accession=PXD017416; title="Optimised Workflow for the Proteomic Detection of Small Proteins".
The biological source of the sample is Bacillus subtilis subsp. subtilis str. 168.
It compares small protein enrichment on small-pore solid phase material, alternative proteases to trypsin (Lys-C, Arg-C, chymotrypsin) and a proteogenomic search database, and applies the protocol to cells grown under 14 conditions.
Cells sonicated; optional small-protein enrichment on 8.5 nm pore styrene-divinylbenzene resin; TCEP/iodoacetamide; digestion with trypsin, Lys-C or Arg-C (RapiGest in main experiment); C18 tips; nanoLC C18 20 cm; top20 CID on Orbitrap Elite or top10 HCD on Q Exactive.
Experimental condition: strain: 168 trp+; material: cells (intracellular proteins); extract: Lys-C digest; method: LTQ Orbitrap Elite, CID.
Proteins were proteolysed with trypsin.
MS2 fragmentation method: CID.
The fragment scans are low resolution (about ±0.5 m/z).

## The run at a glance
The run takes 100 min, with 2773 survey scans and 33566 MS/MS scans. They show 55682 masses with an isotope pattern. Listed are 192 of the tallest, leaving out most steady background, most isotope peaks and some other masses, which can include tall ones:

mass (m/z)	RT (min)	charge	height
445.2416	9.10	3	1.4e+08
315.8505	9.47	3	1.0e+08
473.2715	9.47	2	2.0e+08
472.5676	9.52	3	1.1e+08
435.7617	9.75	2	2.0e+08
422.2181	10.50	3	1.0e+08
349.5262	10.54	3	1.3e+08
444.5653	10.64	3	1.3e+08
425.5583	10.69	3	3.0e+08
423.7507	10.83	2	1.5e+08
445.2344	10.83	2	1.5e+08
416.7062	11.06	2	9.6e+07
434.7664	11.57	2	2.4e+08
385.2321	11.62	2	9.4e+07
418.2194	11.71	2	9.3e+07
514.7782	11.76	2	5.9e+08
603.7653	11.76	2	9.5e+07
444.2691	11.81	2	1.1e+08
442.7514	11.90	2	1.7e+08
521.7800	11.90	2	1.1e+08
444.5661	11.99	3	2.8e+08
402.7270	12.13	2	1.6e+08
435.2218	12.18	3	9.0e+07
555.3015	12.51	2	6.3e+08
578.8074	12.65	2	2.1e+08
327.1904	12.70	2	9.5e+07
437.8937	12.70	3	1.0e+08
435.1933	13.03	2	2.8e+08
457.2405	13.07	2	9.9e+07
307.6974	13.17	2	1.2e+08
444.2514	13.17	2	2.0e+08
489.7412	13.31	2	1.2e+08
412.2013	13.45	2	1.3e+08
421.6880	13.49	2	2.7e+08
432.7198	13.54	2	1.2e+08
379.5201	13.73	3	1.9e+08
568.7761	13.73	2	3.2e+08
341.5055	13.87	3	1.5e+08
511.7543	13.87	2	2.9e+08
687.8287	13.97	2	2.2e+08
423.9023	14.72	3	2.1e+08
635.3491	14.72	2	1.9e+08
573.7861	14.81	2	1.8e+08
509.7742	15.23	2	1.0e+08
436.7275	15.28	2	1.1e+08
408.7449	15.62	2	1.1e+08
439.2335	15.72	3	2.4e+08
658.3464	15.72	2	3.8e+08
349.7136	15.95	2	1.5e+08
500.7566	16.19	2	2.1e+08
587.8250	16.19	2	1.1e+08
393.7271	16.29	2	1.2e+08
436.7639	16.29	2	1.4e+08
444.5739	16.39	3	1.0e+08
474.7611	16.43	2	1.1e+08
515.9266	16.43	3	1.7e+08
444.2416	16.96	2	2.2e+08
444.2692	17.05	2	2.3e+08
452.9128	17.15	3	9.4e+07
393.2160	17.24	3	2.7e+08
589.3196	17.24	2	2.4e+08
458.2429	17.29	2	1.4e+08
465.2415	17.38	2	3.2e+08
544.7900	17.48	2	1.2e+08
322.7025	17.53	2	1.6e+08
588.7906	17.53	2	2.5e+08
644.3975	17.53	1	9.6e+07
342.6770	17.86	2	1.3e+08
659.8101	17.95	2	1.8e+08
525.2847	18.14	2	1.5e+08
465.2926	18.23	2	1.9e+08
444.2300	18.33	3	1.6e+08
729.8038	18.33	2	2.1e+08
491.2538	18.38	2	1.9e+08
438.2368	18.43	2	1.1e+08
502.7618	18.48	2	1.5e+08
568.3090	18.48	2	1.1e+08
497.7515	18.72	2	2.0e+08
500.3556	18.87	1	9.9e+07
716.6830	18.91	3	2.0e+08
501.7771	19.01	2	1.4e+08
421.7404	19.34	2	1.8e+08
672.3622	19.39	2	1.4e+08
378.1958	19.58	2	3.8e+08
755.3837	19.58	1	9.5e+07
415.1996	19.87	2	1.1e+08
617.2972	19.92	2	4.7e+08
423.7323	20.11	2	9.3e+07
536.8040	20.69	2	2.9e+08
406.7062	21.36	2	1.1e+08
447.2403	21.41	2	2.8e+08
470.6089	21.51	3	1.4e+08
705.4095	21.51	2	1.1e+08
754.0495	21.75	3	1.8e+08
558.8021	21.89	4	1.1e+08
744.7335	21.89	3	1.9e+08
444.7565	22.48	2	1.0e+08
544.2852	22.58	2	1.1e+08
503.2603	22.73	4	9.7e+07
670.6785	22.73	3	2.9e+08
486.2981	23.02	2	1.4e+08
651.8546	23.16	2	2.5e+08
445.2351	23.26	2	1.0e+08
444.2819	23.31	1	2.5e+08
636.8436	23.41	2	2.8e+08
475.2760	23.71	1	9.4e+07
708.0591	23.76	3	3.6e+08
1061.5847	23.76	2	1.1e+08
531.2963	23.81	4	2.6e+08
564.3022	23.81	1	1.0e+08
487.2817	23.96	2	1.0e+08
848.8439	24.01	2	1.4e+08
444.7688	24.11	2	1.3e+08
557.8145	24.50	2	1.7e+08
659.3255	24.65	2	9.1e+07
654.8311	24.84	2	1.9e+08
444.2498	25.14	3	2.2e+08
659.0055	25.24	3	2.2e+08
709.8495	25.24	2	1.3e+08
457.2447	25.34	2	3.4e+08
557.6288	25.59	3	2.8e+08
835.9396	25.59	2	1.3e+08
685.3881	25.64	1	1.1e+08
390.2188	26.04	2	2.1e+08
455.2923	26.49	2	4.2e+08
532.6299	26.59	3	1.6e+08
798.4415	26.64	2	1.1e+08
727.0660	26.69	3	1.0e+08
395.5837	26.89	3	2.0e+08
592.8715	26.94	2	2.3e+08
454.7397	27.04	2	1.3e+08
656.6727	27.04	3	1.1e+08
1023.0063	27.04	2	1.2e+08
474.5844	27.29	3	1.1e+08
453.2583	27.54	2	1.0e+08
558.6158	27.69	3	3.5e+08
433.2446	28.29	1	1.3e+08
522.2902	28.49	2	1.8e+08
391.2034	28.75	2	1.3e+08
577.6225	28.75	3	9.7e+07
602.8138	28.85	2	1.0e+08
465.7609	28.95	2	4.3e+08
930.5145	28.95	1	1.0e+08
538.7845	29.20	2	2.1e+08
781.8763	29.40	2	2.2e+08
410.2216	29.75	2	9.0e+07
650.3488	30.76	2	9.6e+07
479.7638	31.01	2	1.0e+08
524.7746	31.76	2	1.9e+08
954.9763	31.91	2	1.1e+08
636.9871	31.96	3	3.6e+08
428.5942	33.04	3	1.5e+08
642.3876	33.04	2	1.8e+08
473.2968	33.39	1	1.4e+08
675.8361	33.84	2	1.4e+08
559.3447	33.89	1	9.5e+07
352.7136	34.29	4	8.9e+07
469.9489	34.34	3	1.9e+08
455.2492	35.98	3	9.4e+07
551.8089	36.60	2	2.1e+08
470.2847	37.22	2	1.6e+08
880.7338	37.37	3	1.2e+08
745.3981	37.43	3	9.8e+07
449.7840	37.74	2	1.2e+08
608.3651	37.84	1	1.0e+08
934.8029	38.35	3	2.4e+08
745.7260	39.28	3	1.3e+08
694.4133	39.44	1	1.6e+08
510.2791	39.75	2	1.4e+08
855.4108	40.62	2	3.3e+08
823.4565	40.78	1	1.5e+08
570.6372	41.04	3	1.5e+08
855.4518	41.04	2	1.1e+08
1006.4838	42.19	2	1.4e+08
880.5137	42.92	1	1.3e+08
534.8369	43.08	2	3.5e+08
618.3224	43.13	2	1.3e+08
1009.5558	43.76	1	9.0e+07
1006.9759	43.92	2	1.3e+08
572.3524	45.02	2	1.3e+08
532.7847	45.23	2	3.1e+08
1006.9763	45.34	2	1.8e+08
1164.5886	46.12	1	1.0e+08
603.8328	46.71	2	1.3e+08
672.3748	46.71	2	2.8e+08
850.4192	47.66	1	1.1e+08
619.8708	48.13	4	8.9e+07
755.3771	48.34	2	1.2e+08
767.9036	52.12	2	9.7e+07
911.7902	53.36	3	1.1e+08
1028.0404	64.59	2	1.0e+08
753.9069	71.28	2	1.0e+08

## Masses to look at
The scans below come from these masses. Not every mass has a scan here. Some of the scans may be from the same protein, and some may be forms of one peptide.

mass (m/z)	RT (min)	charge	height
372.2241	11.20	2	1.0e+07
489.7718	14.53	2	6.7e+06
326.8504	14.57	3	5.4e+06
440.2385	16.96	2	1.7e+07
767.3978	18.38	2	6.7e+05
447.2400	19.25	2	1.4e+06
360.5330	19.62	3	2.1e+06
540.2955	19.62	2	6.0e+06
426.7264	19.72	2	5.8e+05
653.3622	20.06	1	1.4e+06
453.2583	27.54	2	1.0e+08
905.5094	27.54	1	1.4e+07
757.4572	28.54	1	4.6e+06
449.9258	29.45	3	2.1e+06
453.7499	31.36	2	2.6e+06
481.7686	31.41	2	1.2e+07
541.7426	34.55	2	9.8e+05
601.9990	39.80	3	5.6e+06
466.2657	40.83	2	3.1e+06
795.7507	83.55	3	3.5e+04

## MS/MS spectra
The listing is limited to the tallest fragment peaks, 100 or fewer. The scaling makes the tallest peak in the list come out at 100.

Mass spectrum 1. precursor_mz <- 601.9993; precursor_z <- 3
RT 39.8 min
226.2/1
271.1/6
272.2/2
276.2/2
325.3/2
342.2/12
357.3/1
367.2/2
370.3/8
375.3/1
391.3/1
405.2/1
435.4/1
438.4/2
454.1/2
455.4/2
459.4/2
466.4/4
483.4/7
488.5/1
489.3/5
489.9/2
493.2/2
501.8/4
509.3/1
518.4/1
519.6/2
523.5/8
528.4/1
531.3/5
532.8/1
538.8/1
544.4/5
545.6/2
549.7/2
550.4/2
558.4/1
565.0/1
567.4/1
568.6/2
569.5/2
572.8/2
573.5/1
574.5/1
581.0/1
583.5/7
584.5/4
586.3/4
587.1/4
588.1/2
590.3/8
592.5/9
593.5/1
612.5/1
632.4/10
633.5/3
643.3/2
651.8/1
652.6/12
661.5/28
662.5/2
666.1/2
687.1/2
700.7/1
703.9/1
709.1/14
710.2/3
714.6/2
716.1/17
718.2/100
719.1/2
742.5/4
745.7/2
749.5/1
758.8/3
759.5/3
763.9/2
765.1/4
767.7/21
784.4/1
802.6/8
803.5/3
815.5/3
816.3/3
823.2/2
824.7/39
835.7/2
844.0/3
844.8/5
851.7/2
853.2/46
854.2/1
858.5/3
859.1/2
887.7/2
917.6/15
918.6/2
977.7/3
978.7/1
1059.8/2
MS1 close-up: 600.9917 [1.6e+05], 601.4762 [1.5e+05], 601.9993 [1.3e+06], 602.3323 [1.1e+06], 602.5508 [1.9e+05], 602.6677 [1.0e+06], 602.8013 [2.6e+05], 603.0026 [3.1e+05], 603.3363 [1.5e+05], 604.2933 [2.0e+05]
Identified fragments:
- a4, 342.2
- b4, 370.3
- a5, 455.4
- y9++, 459.4
- b5-NH3, 466.4
- b5, 483.4
- b9++, 501.8
- y10++, 523.5
- y5, 531.3
- y6, 632.4
- y6 isotope, 633.5
- y12-H2O++, 652.6
- y12++, 661.5
- y13-H2O++, 709.1
- y13++, 718.2
- b7-NH3, 742.5
- b7, 759.5
- b15++, 765.1
- y14++, 767.7
- y8, 802.6
- y8 isotope, 803.5
- y15++, 824.7
- y16++, 853.2
- b8, 887.7
- y9, 917.6
- y9 isotope, 918.6
Interpretation: VGNVIEFKN[Deamidated]GLTGVVEK
Reliability: near certain
Protein: Uncharacterized protein YkvS (ykvS, O31684)

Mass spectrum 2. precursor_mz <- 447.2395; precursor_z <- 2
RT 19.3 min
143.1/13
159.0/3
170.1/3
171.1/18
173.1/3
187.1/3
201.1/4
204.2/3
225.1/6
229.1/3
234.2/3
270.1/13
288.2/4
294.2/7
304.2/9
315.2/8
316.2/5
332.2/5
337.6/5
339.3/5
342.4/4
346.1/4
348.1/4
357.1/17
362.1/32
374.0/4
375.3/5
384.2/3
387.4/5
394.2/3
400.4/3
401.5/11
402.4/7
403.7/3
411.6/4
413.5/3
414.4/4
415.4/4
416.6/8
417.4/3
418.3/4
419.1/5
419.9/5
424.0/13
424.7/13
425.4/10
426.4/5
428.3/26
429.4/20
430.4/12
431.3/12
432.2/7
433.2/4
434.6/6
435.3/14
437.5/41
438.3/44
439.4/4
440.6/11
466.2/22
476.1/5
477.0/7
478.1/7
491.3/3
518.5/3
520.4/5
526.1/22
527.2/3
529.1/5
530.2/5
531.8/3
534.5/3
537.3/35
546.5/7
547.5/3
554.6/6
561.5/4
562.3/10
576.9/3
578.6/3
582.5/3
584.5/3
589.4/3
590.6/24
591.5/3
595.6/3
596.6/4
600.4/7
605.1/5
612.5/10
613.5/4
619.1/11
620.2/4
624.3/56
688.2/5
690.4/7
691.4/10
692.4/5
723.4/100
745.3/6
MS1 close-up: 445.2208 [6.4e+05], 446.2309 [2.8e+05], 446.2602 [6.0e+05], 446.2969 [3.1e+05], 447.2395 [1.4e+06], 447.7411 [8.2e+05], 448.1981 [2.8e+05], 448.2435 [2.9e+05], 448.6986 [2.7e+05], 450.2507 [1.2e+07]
Identified fragments:
- a2, 143.1
- b2, 171.1
- b3, 270.1
- y2, 294.2
- b4, 357.1
- y7++, 362.1
- b5, 428.3
- parent-H2O++, 438.3
- y4, 466.2
- y5, 537.3
- y6, 624.3
- y7, 723.4
Interpretation: AVVSAGDFK
Reliability: near certain
Protein: Large ribosomal subunit protein bL35 (rpmI, P55874)

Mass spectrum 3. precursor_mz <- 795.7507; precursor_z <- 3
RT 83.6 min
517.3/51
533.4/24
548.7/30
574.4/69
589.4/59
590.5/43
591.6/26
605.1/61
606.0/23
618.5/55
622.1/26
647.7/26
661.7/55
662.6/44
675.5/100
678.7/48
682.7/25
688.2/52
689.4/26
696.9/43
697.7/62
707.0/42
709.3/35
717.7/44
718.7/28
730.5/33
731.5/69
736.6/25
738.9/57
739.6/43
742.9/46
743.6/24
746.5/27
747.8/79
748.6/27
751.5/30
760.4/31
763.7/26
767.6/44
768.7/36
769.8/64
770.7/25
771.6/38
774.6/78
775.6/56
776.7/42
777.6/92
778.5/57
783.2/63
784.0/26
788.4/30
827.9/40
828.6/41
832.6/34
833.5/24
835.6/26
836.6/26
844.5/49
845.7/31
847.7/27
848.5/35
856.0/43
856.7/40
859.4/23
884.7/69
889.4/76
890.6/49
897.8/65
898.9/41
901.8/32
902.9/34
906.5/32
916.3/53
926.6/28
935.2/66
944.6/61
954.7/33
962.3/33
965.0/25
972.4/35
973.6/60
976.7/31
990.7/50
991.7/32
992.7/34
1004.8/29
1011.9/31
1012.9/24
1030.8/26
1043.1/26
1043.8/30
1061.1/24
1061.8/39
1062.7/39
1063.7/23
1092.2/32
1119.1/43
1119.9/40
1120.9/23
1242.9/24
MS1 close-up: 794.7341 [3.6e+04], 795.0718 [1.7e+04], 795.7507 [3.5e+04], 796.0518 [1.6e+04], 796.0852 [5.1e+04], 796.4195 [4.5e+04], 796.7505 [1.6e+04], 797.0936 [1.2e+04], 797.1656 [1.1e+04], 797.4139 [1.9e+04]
Identified fragments:
- y4, 574.4
- b12++, 622.1
- y5, 675.5
- b14++, 742.9
- b7, 746.5
- y6, 788.4
- b16++, 856.0
- b8, 859.4
- b17++, 906.5
- b9, 972.4
- y8, 1030.8
- y18++, 1043.1
Interpretation: DGEVTDEILQAALEIITE[Carbamidomethyl]QLK
Reliability: long shot
Close rivals: DGEVTDEILQAALE[Carbamidomethyl]IITEQLK (long shot)
Protein: Uncharacterized HTH-type transcriptional regulator YqaE (yqaE, P45902), if the peptide is right

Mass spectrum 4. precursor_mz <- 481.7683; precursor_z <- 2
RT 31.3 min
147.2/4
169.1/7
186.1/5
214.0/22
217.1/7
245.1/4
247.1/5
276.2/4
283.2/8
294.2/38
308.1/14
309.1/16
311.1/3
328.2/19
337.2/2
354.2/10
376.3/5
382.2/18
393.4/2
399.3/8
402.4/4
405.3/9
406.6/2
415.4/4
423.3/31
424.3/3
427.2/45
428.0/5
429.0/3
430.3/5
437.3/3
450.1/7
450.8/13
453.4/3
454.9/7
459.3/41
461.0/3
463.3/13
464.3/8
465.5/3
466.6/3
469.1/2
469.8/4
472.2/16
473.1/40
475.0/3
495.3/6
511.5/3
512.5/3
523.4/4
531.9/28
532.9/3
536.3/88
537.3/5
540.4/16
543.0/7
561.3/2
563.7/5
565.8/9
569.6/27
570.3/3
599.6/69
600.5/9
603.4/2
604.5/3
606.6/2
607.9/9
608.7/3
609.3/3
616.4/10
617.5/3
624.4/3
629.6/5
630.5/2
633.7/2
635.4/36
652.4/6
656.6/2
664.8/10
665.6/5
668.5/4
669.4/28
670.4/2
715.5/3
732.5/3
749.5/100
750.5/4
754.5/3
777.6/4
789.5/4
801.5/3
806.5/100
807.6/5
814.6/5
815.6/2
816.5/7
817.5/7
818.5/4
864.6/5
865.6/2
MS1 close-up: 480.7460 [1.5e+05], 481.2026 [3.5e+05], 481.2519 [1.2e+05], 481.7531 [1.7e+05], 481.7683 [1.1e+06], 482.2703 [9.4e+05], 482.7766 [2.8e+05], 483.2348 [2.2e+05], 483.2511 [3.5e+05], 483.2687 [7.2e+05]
Identified fragments:
- y1, 147.2
- a2, 186.1
- b2, 214.0
- y2-H2O, 276.2
- y2, 294.2
- b3-NH3, 311.1
- b3, 328.2
- y3-H2O, 405.3
- y3, 423.3
- y3 isotope, 424.3
- b4, 427.2
- parent-H2O++, 473.1
- b5-NH3, 523.4
- y4, 536.3
- y4 isotope, 537.3
- b5, 540.4
- y5, 635.4
- b6-NH3, 652.4
- b6, 669.4
- b6 isotope, 670.4
- y6, 749.5
- y6 isotope, 750.5
- y7, 806.5
- y7 isotope, 807.6
- b7, 816.5
Interpretation: [Carbamidomethyl]-VGNVIEFK
Reliability: very likely
Protein: Uncharacterized protein YkvS (ykvS, O31684)

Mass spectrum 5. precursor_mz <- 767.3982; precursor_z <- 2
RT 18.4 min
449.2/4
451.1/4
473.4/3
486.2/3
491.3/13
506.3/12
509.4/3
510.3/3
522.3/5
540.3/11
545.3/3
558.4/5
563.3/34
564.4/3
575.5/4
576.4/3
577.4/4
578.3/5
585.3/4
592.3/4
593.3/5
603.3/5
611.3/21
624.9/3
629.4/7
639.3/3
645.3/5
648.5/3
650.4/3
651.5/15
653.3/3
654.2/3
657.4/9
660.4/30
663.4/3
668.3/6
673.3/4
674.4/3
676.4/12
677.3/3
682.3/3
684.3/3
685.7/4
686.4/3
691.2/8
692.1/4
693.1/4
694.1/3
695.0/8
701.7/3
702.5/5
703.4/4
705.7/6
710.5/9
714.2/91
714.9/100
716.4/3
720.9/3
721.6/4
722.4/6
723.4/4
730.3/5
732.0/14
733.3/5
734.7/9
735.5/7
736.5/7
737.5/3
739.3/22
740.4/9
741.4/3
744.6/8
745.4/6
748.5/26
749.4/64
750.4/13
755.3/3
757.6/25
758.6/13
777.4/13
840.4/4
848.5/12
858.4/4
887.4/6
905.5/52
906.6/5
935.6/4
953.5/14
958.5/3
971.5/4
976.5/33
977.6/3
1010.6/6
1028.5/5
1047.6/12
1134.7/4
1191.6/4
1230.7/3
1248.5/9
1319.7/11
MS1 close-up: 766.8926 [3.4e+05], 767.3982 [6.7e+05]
Identified fragments:
- y4, 449.2
- y5, 506.3
- b7-H2O, 540.3
- y6-H2O, 545.3
- b7, 558.4
- y6, 563.3
- y6 isotope, 564.4
- b8-H2O, 611.3
- b8, 629.4
- y16-H2O++, 651.5
- y16++, 660.4
- b9-H2O, 668.3
- y7, 676.4
- y7 isotope, 677.3
- b9, 686.4
- b10-H2O, 739.3
- b10-H2O isotope, 740.4
- y8, 777.4
- b11-H2O, 840.4
- y9, 848.5
- b11, 858.4
- y10-H2O, 887.4
- y10, 905.5
- y10 isotope, 906.6
- b12-H2O, 953.5
- y11-H2O, 958.5
- b12, 971.5
- y11, 976.5
- y11 isotope, 977.6
- b13-H2O, 1010.6
- b13, 1028.5
- y12, 1047.6
- y13, 1134.7
- y14, 1191.6
- y15-H2O, 1230.7
- y15, 1248.5
- y16, 1319.7
Interpretation: TIAGGSAAGATIGGTNSK
Reliability: near certain
Protein: Flagellar basal-body rod protein FlgG (flgG, P23446)

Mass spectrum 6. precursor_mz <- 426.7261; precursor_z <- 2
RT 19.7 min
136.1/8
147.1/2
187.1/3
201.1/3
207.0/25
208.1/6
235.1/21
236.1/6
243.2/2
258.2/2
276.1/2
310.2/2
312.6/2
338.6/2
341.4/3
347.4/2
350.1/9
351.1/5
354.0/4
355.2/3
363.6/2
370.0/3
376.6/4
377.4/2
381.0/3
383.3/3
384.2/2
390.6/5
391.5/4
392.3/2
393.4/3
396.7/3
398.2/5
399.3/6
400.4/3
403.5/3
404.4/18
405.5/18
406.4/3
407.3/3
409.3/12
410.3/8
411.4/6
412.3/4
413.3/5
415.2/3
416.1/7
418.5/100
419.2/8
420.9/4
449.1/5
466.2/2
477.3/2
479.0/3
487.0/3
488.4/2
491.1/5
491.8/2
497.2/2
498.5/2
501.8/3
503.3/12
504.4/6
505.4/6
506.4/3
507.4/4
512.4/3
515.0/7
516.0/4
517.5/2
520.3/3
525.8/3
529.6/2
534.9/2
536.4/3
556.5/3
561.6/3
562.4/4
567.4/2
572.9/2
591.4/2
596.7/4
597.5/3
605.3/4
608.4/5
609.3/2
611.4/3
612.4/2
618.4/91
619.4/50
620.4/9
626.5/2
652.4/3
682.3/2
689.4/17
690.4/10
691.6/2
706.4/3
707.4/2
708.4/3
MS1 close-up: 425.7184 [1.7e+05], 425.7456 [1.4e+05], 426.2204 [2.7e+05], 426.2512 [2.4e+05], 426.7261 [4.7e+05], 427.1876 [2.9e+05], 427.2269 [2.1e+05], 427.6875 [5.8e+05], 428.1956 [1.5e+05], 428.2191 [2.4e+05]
Identified fragments:
- y1, 147.1
- a2, 207.0
- b2, 235.1
- b3, 350.1
- y4, 404.4
- parent-NH3++, 418.5
- b4, 449.1
- y5, 503.3
- y6, 618.4
- y7, 689.4
- b7, 706.4
Interpretation: YADVGSLK
Reliability: near certain
Protein: Petrobactin-binding protein YclQ (yclQ, P94421)

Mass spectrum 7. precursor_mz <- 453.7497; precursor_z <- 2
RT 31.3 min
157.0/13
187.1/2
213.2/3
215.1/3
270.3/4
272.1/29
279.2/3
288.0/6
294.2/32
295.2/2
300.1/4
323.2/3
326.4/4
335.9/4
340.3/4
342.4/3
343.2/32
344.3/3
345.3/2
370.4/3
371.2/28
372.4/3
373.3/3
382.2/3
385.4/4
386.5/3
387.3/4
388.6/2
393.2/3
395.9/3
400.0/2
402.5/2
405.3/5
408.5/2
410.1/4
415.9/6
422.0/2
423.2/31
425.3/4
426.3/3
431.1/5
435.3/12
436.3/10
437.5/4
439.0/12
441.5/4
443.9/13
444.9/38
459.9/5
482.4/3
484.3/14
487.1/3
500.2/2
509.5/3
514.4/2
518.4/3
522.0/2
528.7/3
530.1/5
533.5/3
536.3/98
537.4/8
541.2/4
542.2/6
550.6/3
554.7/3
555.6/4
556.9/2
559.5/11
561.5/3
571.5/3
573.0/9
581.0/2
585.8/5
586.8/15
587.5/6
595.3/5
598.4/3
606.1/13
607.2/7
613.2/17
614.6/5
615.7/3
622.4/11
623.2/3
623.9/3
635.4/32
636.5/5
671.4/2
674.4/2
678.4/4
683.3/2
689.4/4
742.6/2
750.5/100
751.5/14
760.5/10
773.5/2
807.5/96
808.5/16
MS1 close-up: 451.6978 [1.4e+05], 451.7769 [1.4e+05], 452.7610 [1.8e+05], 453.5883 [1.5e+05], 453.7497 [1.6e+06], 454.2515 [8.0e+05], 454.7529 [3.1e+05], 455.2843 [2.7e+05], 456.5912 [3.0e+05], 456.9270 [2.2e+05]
Against scan 4, the neutral mass is about 56.04 Da lighter. Shared peaks include that scan's y2, y3, y4 and y5. Shifted by that mass: scan 4's b3 to 272.1, b4 to 371.2, b5 to 484.3, b6 to 613.2, b7 to 760.5.
Identified fragments:
- b2, 157.0
- b3, 272.1
- y2, 294.2
- b4, 371.2
- b4 isotope, 372.4
- y3, 423.2
- parent-H2O++, 444.9
- b5, 484.3
- y4, 536.3
- y4 isotope, 537.4
- b6, 613.2
- y5, 635.4
- y5 isotope, 636.5
- y6, 750.5
- y6 isotope, 751.5
- b7, 760.5
- y7, 807.5
- y7 isotope, 808.5
Interpretation: VGN[Deamidated]VIEFK
Reliability: near certain
Protein: Uncharacterized protein YkvS (ykvS, O31684)

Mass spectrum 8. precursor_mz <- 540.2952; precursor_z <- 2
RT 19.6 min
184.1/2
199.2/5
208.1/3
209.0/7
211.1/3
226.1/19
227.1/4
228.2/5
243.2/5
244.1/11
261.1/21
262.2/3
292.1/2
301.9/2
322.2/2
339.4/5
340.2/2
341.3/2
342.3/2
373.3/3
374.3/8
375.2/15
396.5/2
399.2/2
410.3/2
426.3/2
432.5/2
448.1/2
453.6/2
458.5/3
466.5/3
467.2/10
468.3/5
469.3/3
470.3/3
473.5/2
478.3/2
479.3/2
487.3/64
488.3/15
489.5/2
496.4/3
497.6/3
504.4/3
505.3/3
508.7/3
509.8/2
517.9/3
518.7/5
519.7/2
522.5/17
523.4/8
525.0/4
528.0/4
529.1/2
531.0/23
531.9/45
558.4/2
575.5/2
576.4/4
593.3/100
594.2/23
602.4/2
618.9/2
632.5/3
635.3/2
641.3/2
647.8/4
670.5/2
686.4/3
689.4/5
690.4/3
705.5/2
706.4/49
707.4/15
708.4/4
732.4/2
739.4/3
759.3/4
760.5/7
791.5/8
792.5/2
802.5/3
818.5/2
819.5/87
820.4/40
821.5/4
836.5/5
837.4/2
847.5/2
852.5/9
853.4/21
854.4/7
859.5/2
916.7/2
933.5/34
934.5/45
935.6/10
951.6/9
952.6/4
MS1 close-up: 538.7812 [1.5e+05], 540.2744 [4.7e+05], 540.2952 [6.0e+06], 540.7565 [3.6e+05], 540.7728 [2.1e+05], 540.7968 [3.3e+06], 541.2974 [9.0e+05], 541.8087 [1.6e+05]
Identified fragments:
- b2-NH3, 211.1
- b2, 228.2
- y2-H2O, 243.2
- y2-NH3 or y4++, 244.1
- y2, 261.1
- b3-H2O, 373.3
- b8++, 467.2
- y4-NH3, 470.3
- b4, 478.3
- y4, 487.3
- y4 isotope, 488.3
- b5, 593.3
- b5 isotope, 594.2
- y5, 602.4
- y6, 689.4
- y6 isotope, 690.4
- b6, 706.4
- b6 isotope, 707.4
- b7-NH3, 802.5
- b7, 819.5
- b7 isotope, 820.4
- y7, 852.5
- b8, 933.5
Interpretation: ARYSDILNK
Reliability: near certain
Protein: Putative antitoxin YutD (yutD, O32127)

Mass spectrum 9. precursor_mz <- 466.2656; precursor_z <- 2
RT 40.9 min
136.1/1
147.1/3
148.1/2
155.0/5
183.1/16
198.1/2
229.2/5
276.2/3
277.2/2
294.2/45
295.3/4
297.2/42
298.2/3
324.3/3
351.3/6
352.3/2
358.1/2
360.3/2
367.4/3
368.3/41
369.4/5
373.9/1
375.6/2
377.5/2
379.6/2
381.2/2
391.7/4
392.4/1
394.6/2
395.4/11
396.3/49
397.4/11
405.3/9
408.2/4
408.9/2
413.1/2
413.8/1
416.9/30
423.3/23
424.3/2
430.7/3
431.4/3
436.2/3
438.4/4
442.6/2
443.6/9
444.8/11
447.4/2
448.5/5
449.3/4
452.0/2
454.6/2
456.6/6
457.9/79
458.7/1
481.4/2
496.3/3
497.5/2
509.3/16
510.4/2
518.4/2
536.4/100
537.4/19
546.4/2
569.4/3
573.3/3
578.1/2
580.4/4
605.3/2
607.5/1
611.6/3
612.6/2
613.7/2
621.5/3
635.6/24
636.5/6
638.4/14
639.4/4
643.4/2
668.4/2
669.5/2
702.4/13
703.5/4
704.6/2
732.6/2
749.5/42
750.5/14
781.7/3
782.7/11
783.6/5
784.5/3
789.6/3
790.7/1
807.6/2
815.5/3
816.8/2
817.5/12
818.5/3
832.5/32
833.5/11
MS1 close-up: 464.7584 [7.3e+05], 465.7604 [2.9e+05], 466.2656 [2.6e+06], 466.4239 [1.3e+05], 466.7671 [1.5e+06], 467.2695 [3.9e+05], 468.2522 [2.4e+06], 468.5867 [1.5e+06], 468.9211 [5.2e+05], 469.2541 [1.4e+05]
Identified fragments: none made
Interpretation: unassigned

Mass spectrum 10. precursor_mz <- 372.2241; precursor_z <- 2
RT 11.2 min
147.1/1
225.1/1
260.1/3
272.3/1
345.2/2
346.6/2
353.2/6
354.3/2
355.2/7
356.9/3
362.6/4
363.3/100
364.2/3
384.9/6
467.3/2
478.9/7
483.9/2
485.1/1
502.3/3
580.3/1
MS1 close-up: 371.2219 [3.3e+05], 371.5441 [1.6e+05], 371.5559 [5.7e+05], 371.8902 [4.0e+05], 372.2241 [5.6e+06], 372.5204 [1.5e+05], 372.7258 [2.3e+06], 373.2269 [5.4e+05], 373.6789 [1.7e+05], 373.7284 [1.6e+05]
Identified fragments:
- y1, 147.1
- y2, 260.1
- parent-H2O++, 363.3
- b5-NH3, 467.3
- y5, 502.3
Interpretation: QLANGLK
Reliability: toss-up
Protein: Phage tail tape measure protein (HIR78_11525, A0A6M4JJF7), if the peptide is right

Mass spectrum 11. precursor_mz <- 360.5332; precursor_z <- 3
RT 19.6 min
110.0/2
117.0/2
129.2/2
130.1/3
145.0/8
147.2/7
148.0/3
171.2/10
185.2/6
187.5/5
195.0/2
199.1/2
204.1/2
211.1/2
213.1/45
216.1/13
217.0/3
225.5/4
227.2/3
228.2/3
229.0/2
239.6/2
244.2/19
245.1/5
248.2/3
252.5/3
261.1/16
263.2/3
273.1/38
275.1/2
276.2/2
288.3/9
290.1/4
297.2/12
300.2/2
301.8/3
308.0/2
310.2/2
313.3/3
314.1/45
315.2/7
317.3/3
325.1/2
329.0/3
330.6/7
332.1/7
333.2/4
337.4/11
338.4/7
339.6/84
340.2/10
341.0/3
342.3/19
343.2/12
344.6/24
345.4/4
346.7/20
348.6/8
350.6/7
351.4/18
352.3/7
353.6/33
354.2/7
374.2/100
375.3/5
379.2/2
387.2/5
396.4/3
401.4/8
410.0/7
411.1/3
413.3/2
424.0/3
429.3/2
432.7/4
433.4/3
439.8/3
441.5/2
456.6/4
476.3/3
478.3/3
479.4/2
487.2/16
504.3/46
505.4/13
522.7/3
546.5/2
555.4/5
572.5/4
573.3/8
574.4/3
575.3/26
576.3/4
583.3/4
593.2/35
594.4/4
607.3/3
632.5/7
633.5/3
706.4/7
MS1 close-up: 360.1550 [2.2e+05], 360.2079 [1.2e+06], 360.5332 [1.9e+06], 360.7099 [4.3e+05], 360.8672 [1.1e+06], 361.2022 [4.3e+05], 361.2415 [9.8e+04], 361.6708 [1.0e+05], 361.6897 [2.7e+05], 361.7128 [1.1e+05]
Same neutral mass as scan 8, at another charge and at about the same time. Shared peaks include scan 8's b5, b6, y2 and y4.
Identified fragments:
- y4++ or y2-NH3, 244.2
- y2, 261.1
- b5-H2O++, 288.3
- b5++, 297.2
- b6-H2O++, 344.6
- b6++, 353.6
- y3, 374.2
- y3 isotope, 375.3
- y4, 487.2
- b5, 593.2
- b5 isotope, 594.4
- b6, 706.4
Interpretation: ARYSDILNK
Reliability: near certain
Protein: Putative antitoxin YutD (yutD, O32127)

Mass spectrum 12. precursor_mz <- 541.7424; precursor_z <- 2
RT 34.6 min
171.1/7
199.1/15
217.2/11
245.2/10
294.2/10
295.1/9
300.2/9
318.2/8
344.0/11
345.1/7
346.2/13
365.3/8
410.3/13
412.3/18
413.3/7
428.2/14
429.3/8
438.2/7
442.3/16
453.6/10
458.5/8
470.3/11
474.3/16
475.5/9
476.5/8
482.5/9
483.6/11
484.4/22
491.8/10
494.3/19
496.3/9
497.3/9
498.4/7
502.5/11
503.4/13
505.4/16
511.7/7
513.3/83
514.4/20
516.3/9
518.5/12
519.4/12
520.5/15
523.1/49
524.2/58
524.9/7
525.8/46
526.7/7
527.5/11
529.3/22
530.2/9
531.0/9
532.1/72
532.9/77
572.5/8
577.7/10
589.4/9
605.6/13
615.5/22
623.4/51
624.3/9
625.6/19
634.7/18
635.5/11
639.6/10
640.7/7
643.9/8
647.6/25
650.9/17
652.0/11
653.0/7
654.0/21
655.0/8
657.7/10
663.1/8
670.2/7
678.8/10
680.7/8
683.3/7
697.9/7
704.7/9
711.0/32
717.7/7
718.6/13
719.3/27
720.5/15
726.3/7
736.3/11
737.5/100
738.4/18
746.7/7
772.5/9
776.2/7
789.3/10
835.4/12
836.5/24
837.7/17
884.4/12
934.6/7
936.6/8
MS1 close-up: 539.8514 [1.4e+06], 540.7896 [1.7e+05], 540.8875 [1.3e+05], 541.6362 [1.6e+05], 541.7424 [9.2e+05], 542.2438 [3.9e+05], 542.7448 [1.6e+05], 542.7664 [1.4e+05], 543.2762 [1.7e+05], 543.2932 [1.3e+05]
Identified fragments:
- a2, 171.1
- b2, 199.1
- y2, 294.2
- a3, 318.2
- b3, 346.2
- y3, 365.3
- y4, 494.3
- parent-H2O++, 532.9
- b5, 589.4
- y5, 623.4
- y5 isotope, 624.3
- y6, 737.5
- y6 isotope, 738.4
- b7, 789.3
- y7, 884.4
- b8, 936.6
Interpretation: [Delta:H(2)C(2)]-DGFNEEAFK
Reliability: likely
Protein: Putative antitoxin YutD (yutD, O32127), if the peptide is right

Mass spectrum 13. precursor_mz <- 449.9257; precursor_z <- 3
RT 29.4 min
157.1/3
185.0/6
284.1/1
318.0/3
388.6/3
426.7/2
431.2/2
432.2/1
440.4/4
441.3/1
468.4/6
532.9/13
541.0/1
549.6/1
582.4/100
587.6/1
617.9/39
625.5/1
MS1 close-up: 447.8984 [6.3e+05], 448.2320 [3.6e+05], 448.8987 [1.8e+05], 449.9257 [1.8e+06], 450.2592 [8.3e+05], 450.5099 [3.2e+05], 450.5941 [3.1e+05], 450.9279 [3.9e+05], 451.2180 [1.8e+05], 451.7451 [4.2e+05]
Identified fragments:
- a2, 157.1
- b2, 185.0
- y8++, 468.4
- y9++, 532.9
- y10++, 582.4
- y11++, 617.9
Interpretation: IAVESEFVRAVK
Reliability: very likely
Protein: Branched-chain-amino-acid aminotransferase 2 (ilvK, P39576)

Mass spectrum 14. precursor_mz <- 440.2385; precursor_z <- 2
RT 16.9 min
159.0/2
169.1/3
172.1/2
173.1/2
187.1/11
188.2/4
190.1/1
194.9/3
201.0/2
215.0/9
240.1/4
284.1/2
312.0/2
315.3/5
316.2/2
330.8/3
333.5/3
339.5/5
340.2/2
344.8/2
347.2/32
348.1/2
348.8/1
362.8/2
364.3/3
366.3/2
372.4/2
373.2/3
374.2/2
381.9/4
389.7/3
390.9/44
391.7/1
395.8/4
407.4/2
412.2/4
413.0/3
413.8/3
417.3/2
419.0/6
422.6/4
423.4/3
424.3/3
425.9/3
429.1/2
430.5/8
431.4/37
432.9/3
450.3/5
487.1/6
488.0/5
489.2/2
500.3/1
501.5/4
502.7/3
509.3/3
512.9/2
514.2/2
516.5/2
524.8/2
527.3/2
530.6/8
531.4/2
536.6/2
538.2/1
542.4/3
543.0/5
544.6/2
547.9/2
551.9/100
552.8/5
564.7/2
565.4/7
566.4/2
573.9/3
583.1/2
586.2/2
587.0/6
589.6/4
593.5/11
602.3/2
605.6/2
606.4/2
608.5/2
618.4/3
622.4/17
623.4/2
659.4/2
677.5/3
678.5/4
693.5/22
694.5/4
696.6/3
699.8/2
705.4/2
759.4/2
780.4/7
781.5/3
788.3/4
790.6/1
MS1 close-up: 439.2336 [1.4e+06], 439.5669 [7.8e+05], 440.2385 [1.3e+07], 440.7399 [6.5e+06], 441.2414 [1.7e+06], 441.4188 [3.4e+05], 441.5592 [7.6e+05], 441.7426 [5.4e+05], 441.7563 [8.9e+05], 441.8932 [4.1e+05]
Identified fragments:
- b2-H2O, 169.1
- b2, 187.1
- b3-H2O, 240.1
- b4, 315.3
- y6++, 347.2
- y7++, 390.9
- parent-H2O++, 431.4
- y3, 450.3
- y4, 565.4
- y4 isotope, 566.4
- y5, 622.4
- y5 isotope, 623.4
- y6, 693.5
- y6 isotope, 694.5
- y7, 780.4
- y7 isotope, 781.5
Interpretation: VSAGDFKR
Reliability: near certain
Protein: Large ribosomal subunit protein bL35 (rpmI, P55874)

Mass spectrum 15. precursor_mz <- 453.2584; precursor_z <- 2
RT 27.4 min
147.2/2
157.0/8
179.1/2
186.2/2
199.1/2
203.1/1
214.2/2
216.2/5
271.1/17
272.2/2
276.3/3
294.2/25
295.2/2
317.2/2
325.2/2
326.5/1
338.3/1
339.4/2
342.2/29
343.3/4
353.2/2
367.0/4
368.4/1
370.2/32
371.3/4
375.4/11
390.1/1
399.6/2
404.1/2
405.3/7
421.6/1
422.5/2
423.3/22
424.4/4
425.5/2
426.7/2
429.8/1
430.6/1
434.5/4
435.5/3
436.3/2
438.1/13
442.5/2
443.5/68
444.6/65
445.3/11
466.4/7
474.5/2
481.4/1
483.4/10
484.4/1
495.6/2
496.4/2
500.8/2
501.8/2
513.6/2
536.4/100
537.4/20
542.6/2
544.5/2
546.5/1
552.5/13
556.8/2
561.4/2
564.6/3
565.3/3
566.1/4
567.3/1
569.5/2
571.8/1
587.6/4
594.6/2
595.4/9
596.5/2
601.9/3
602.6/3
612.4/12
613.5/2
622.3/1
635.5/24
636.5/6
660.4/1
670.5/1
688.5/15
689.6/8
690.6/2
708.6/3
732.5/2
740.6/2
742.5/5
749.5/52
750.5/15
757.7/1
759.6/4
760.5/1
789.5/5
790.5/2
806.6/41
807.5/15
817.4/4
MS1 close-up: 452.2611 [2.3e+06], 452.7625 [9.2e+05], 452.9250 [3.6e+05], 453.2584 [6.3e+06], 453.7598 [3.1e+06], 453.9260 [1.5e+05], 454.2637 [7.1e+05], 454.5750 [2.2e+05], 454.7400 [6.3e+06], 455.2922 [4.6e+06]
Compared with scan 4, this peptide measures about 57.02 Da lighter. Recurring here: that scan's y1, y2, y3, y4, y5, y6 and y7. Shifted by that mass: that scan's b2 to 157.0, b3 to 271.1, b4 to 370.2, b5 to 483.4, b6 to 612.4.
Identified fragments:
- y1, 147.2
- b2, 157.0
- b3, 271.1
- y2-H2O, 276.3
- y2, 294.2
- a4, 342.2
- b4-NH3, 353.2
- b4, 370.2
- b4 isotope, 371.3
- y6++, 375.4
- y3-H2O, 405.3
- y3, 423.3
- y3 isotope, 424.4
- b5-NH3, 466.4
- b5, 483.4
- b5 isotope, 484.4
- y4, 536.4
- y4 isotope, 537.4
- b6-NH3, 595.4
- b6-NH3 isotope, 596.5
- b6, 612.4
- b6 isotope, 613.5
- y5, 635.5
- y5 isotope, 636.5
- y6-NH3, 732.5
- b7-NH3, 742.5
- y6, 749.5
- y6 isotope, 750.5
- b7, 759.6
- b7 isotope, 760.5
- y7-NH3, 789.5
- y7-NH3 isotope, 790.5
- y7, 806.6
- y7 isotope, 807.5
Interpretation: VGNVIEFK
Reliability: near certain
Protein: Uncharacterized protein YkvS (ykvS, O31684)

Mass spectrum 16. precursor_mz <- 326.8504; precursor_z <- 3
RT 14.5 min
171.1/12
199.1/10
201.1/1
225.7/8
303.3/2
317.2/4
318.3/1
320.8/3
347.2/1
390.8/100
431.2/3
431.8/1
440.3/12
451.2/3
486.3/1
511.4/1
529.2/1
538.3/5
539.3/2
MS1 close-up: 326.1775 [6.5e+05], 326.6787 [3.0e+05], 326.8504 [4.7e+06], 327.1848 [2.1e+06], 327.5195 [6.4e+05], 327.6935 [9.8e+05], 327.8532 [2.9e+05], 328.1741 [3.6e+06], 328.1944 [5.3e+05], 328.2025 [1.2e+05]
Identified fragments:
- a2, 171.1
- b2, 199.1
- y3++, 225.7
- parent-H2O+++, 320.8
- y7++, 390.8
- y8-H2O++, 431.2
- y8++, 440.3
Interpretation: VVSAGDFKR
Reliability: near certain
Protein: Large ribosomal subunit protein bL35 (rpmI, P55874)

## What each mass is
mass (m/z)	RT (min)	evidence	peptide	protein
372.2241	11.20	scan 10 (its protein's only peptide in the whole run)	QLANGLK (uncertain)	Phage tail tape measure protein (A0A6M4JJF7), if the peptide is right (rests on one peptide)
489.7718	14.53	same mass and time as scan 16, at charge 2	VVSAGDFKR	rpmI
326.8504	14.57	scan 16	VVSAGDFKR	rpmI
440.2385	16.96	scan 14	VSAGDFKR	rpmI
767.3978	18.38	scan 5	TIAGGSAAGATIGGTNSK	flgG
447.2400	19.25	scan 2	AVVSAGDFK	rpmI
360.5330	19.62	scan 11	ARYSDILNK	yutD
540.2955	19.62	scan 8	ARYSDILNK	yutD
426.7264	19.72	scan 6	YADVGSLK	yclQ
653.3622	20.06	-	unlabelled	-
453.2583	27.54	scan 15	VGNVIEFK	ykvS
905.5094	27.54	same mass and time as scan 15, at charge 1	VGNVIEFK	ykvS
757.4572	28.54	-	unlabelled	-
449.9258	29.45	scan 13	IAVESEFVRAVK	ilvK
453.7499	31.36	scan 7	VGN[Deamidated]VIEFK	ykvS
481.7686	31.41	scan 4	[Carbamidomethyl]-VGNVIEFK	ykvS
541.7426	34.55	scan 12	[Delta:H(2)C(2)]-DGFNEEAFK (uncertain)	yutD, if the peptide is right
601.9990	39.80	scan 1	VGNVIEFKN[Deamidated]GLTGVVEK	ykvS
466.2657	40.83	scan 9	unlabelled	-
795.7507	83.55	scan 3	DGEVTDEILQAALEIITE[Carbamidomethyl]QLK (only a guess)	yqaE, if the peptide is right

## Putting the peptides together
- Scans 1, 4, 7 and 15: 2 peptides of Uncharacterized protein YkvS (ykvS, O31684). These scans cover residues 6-22 of its 61 residues.
- Scans 2, 14 and 16: 3 peptides of Large ribosomal subunit protein bL35 (rpmI, P55874). These scans cover residues 48-57 of its 66 residues.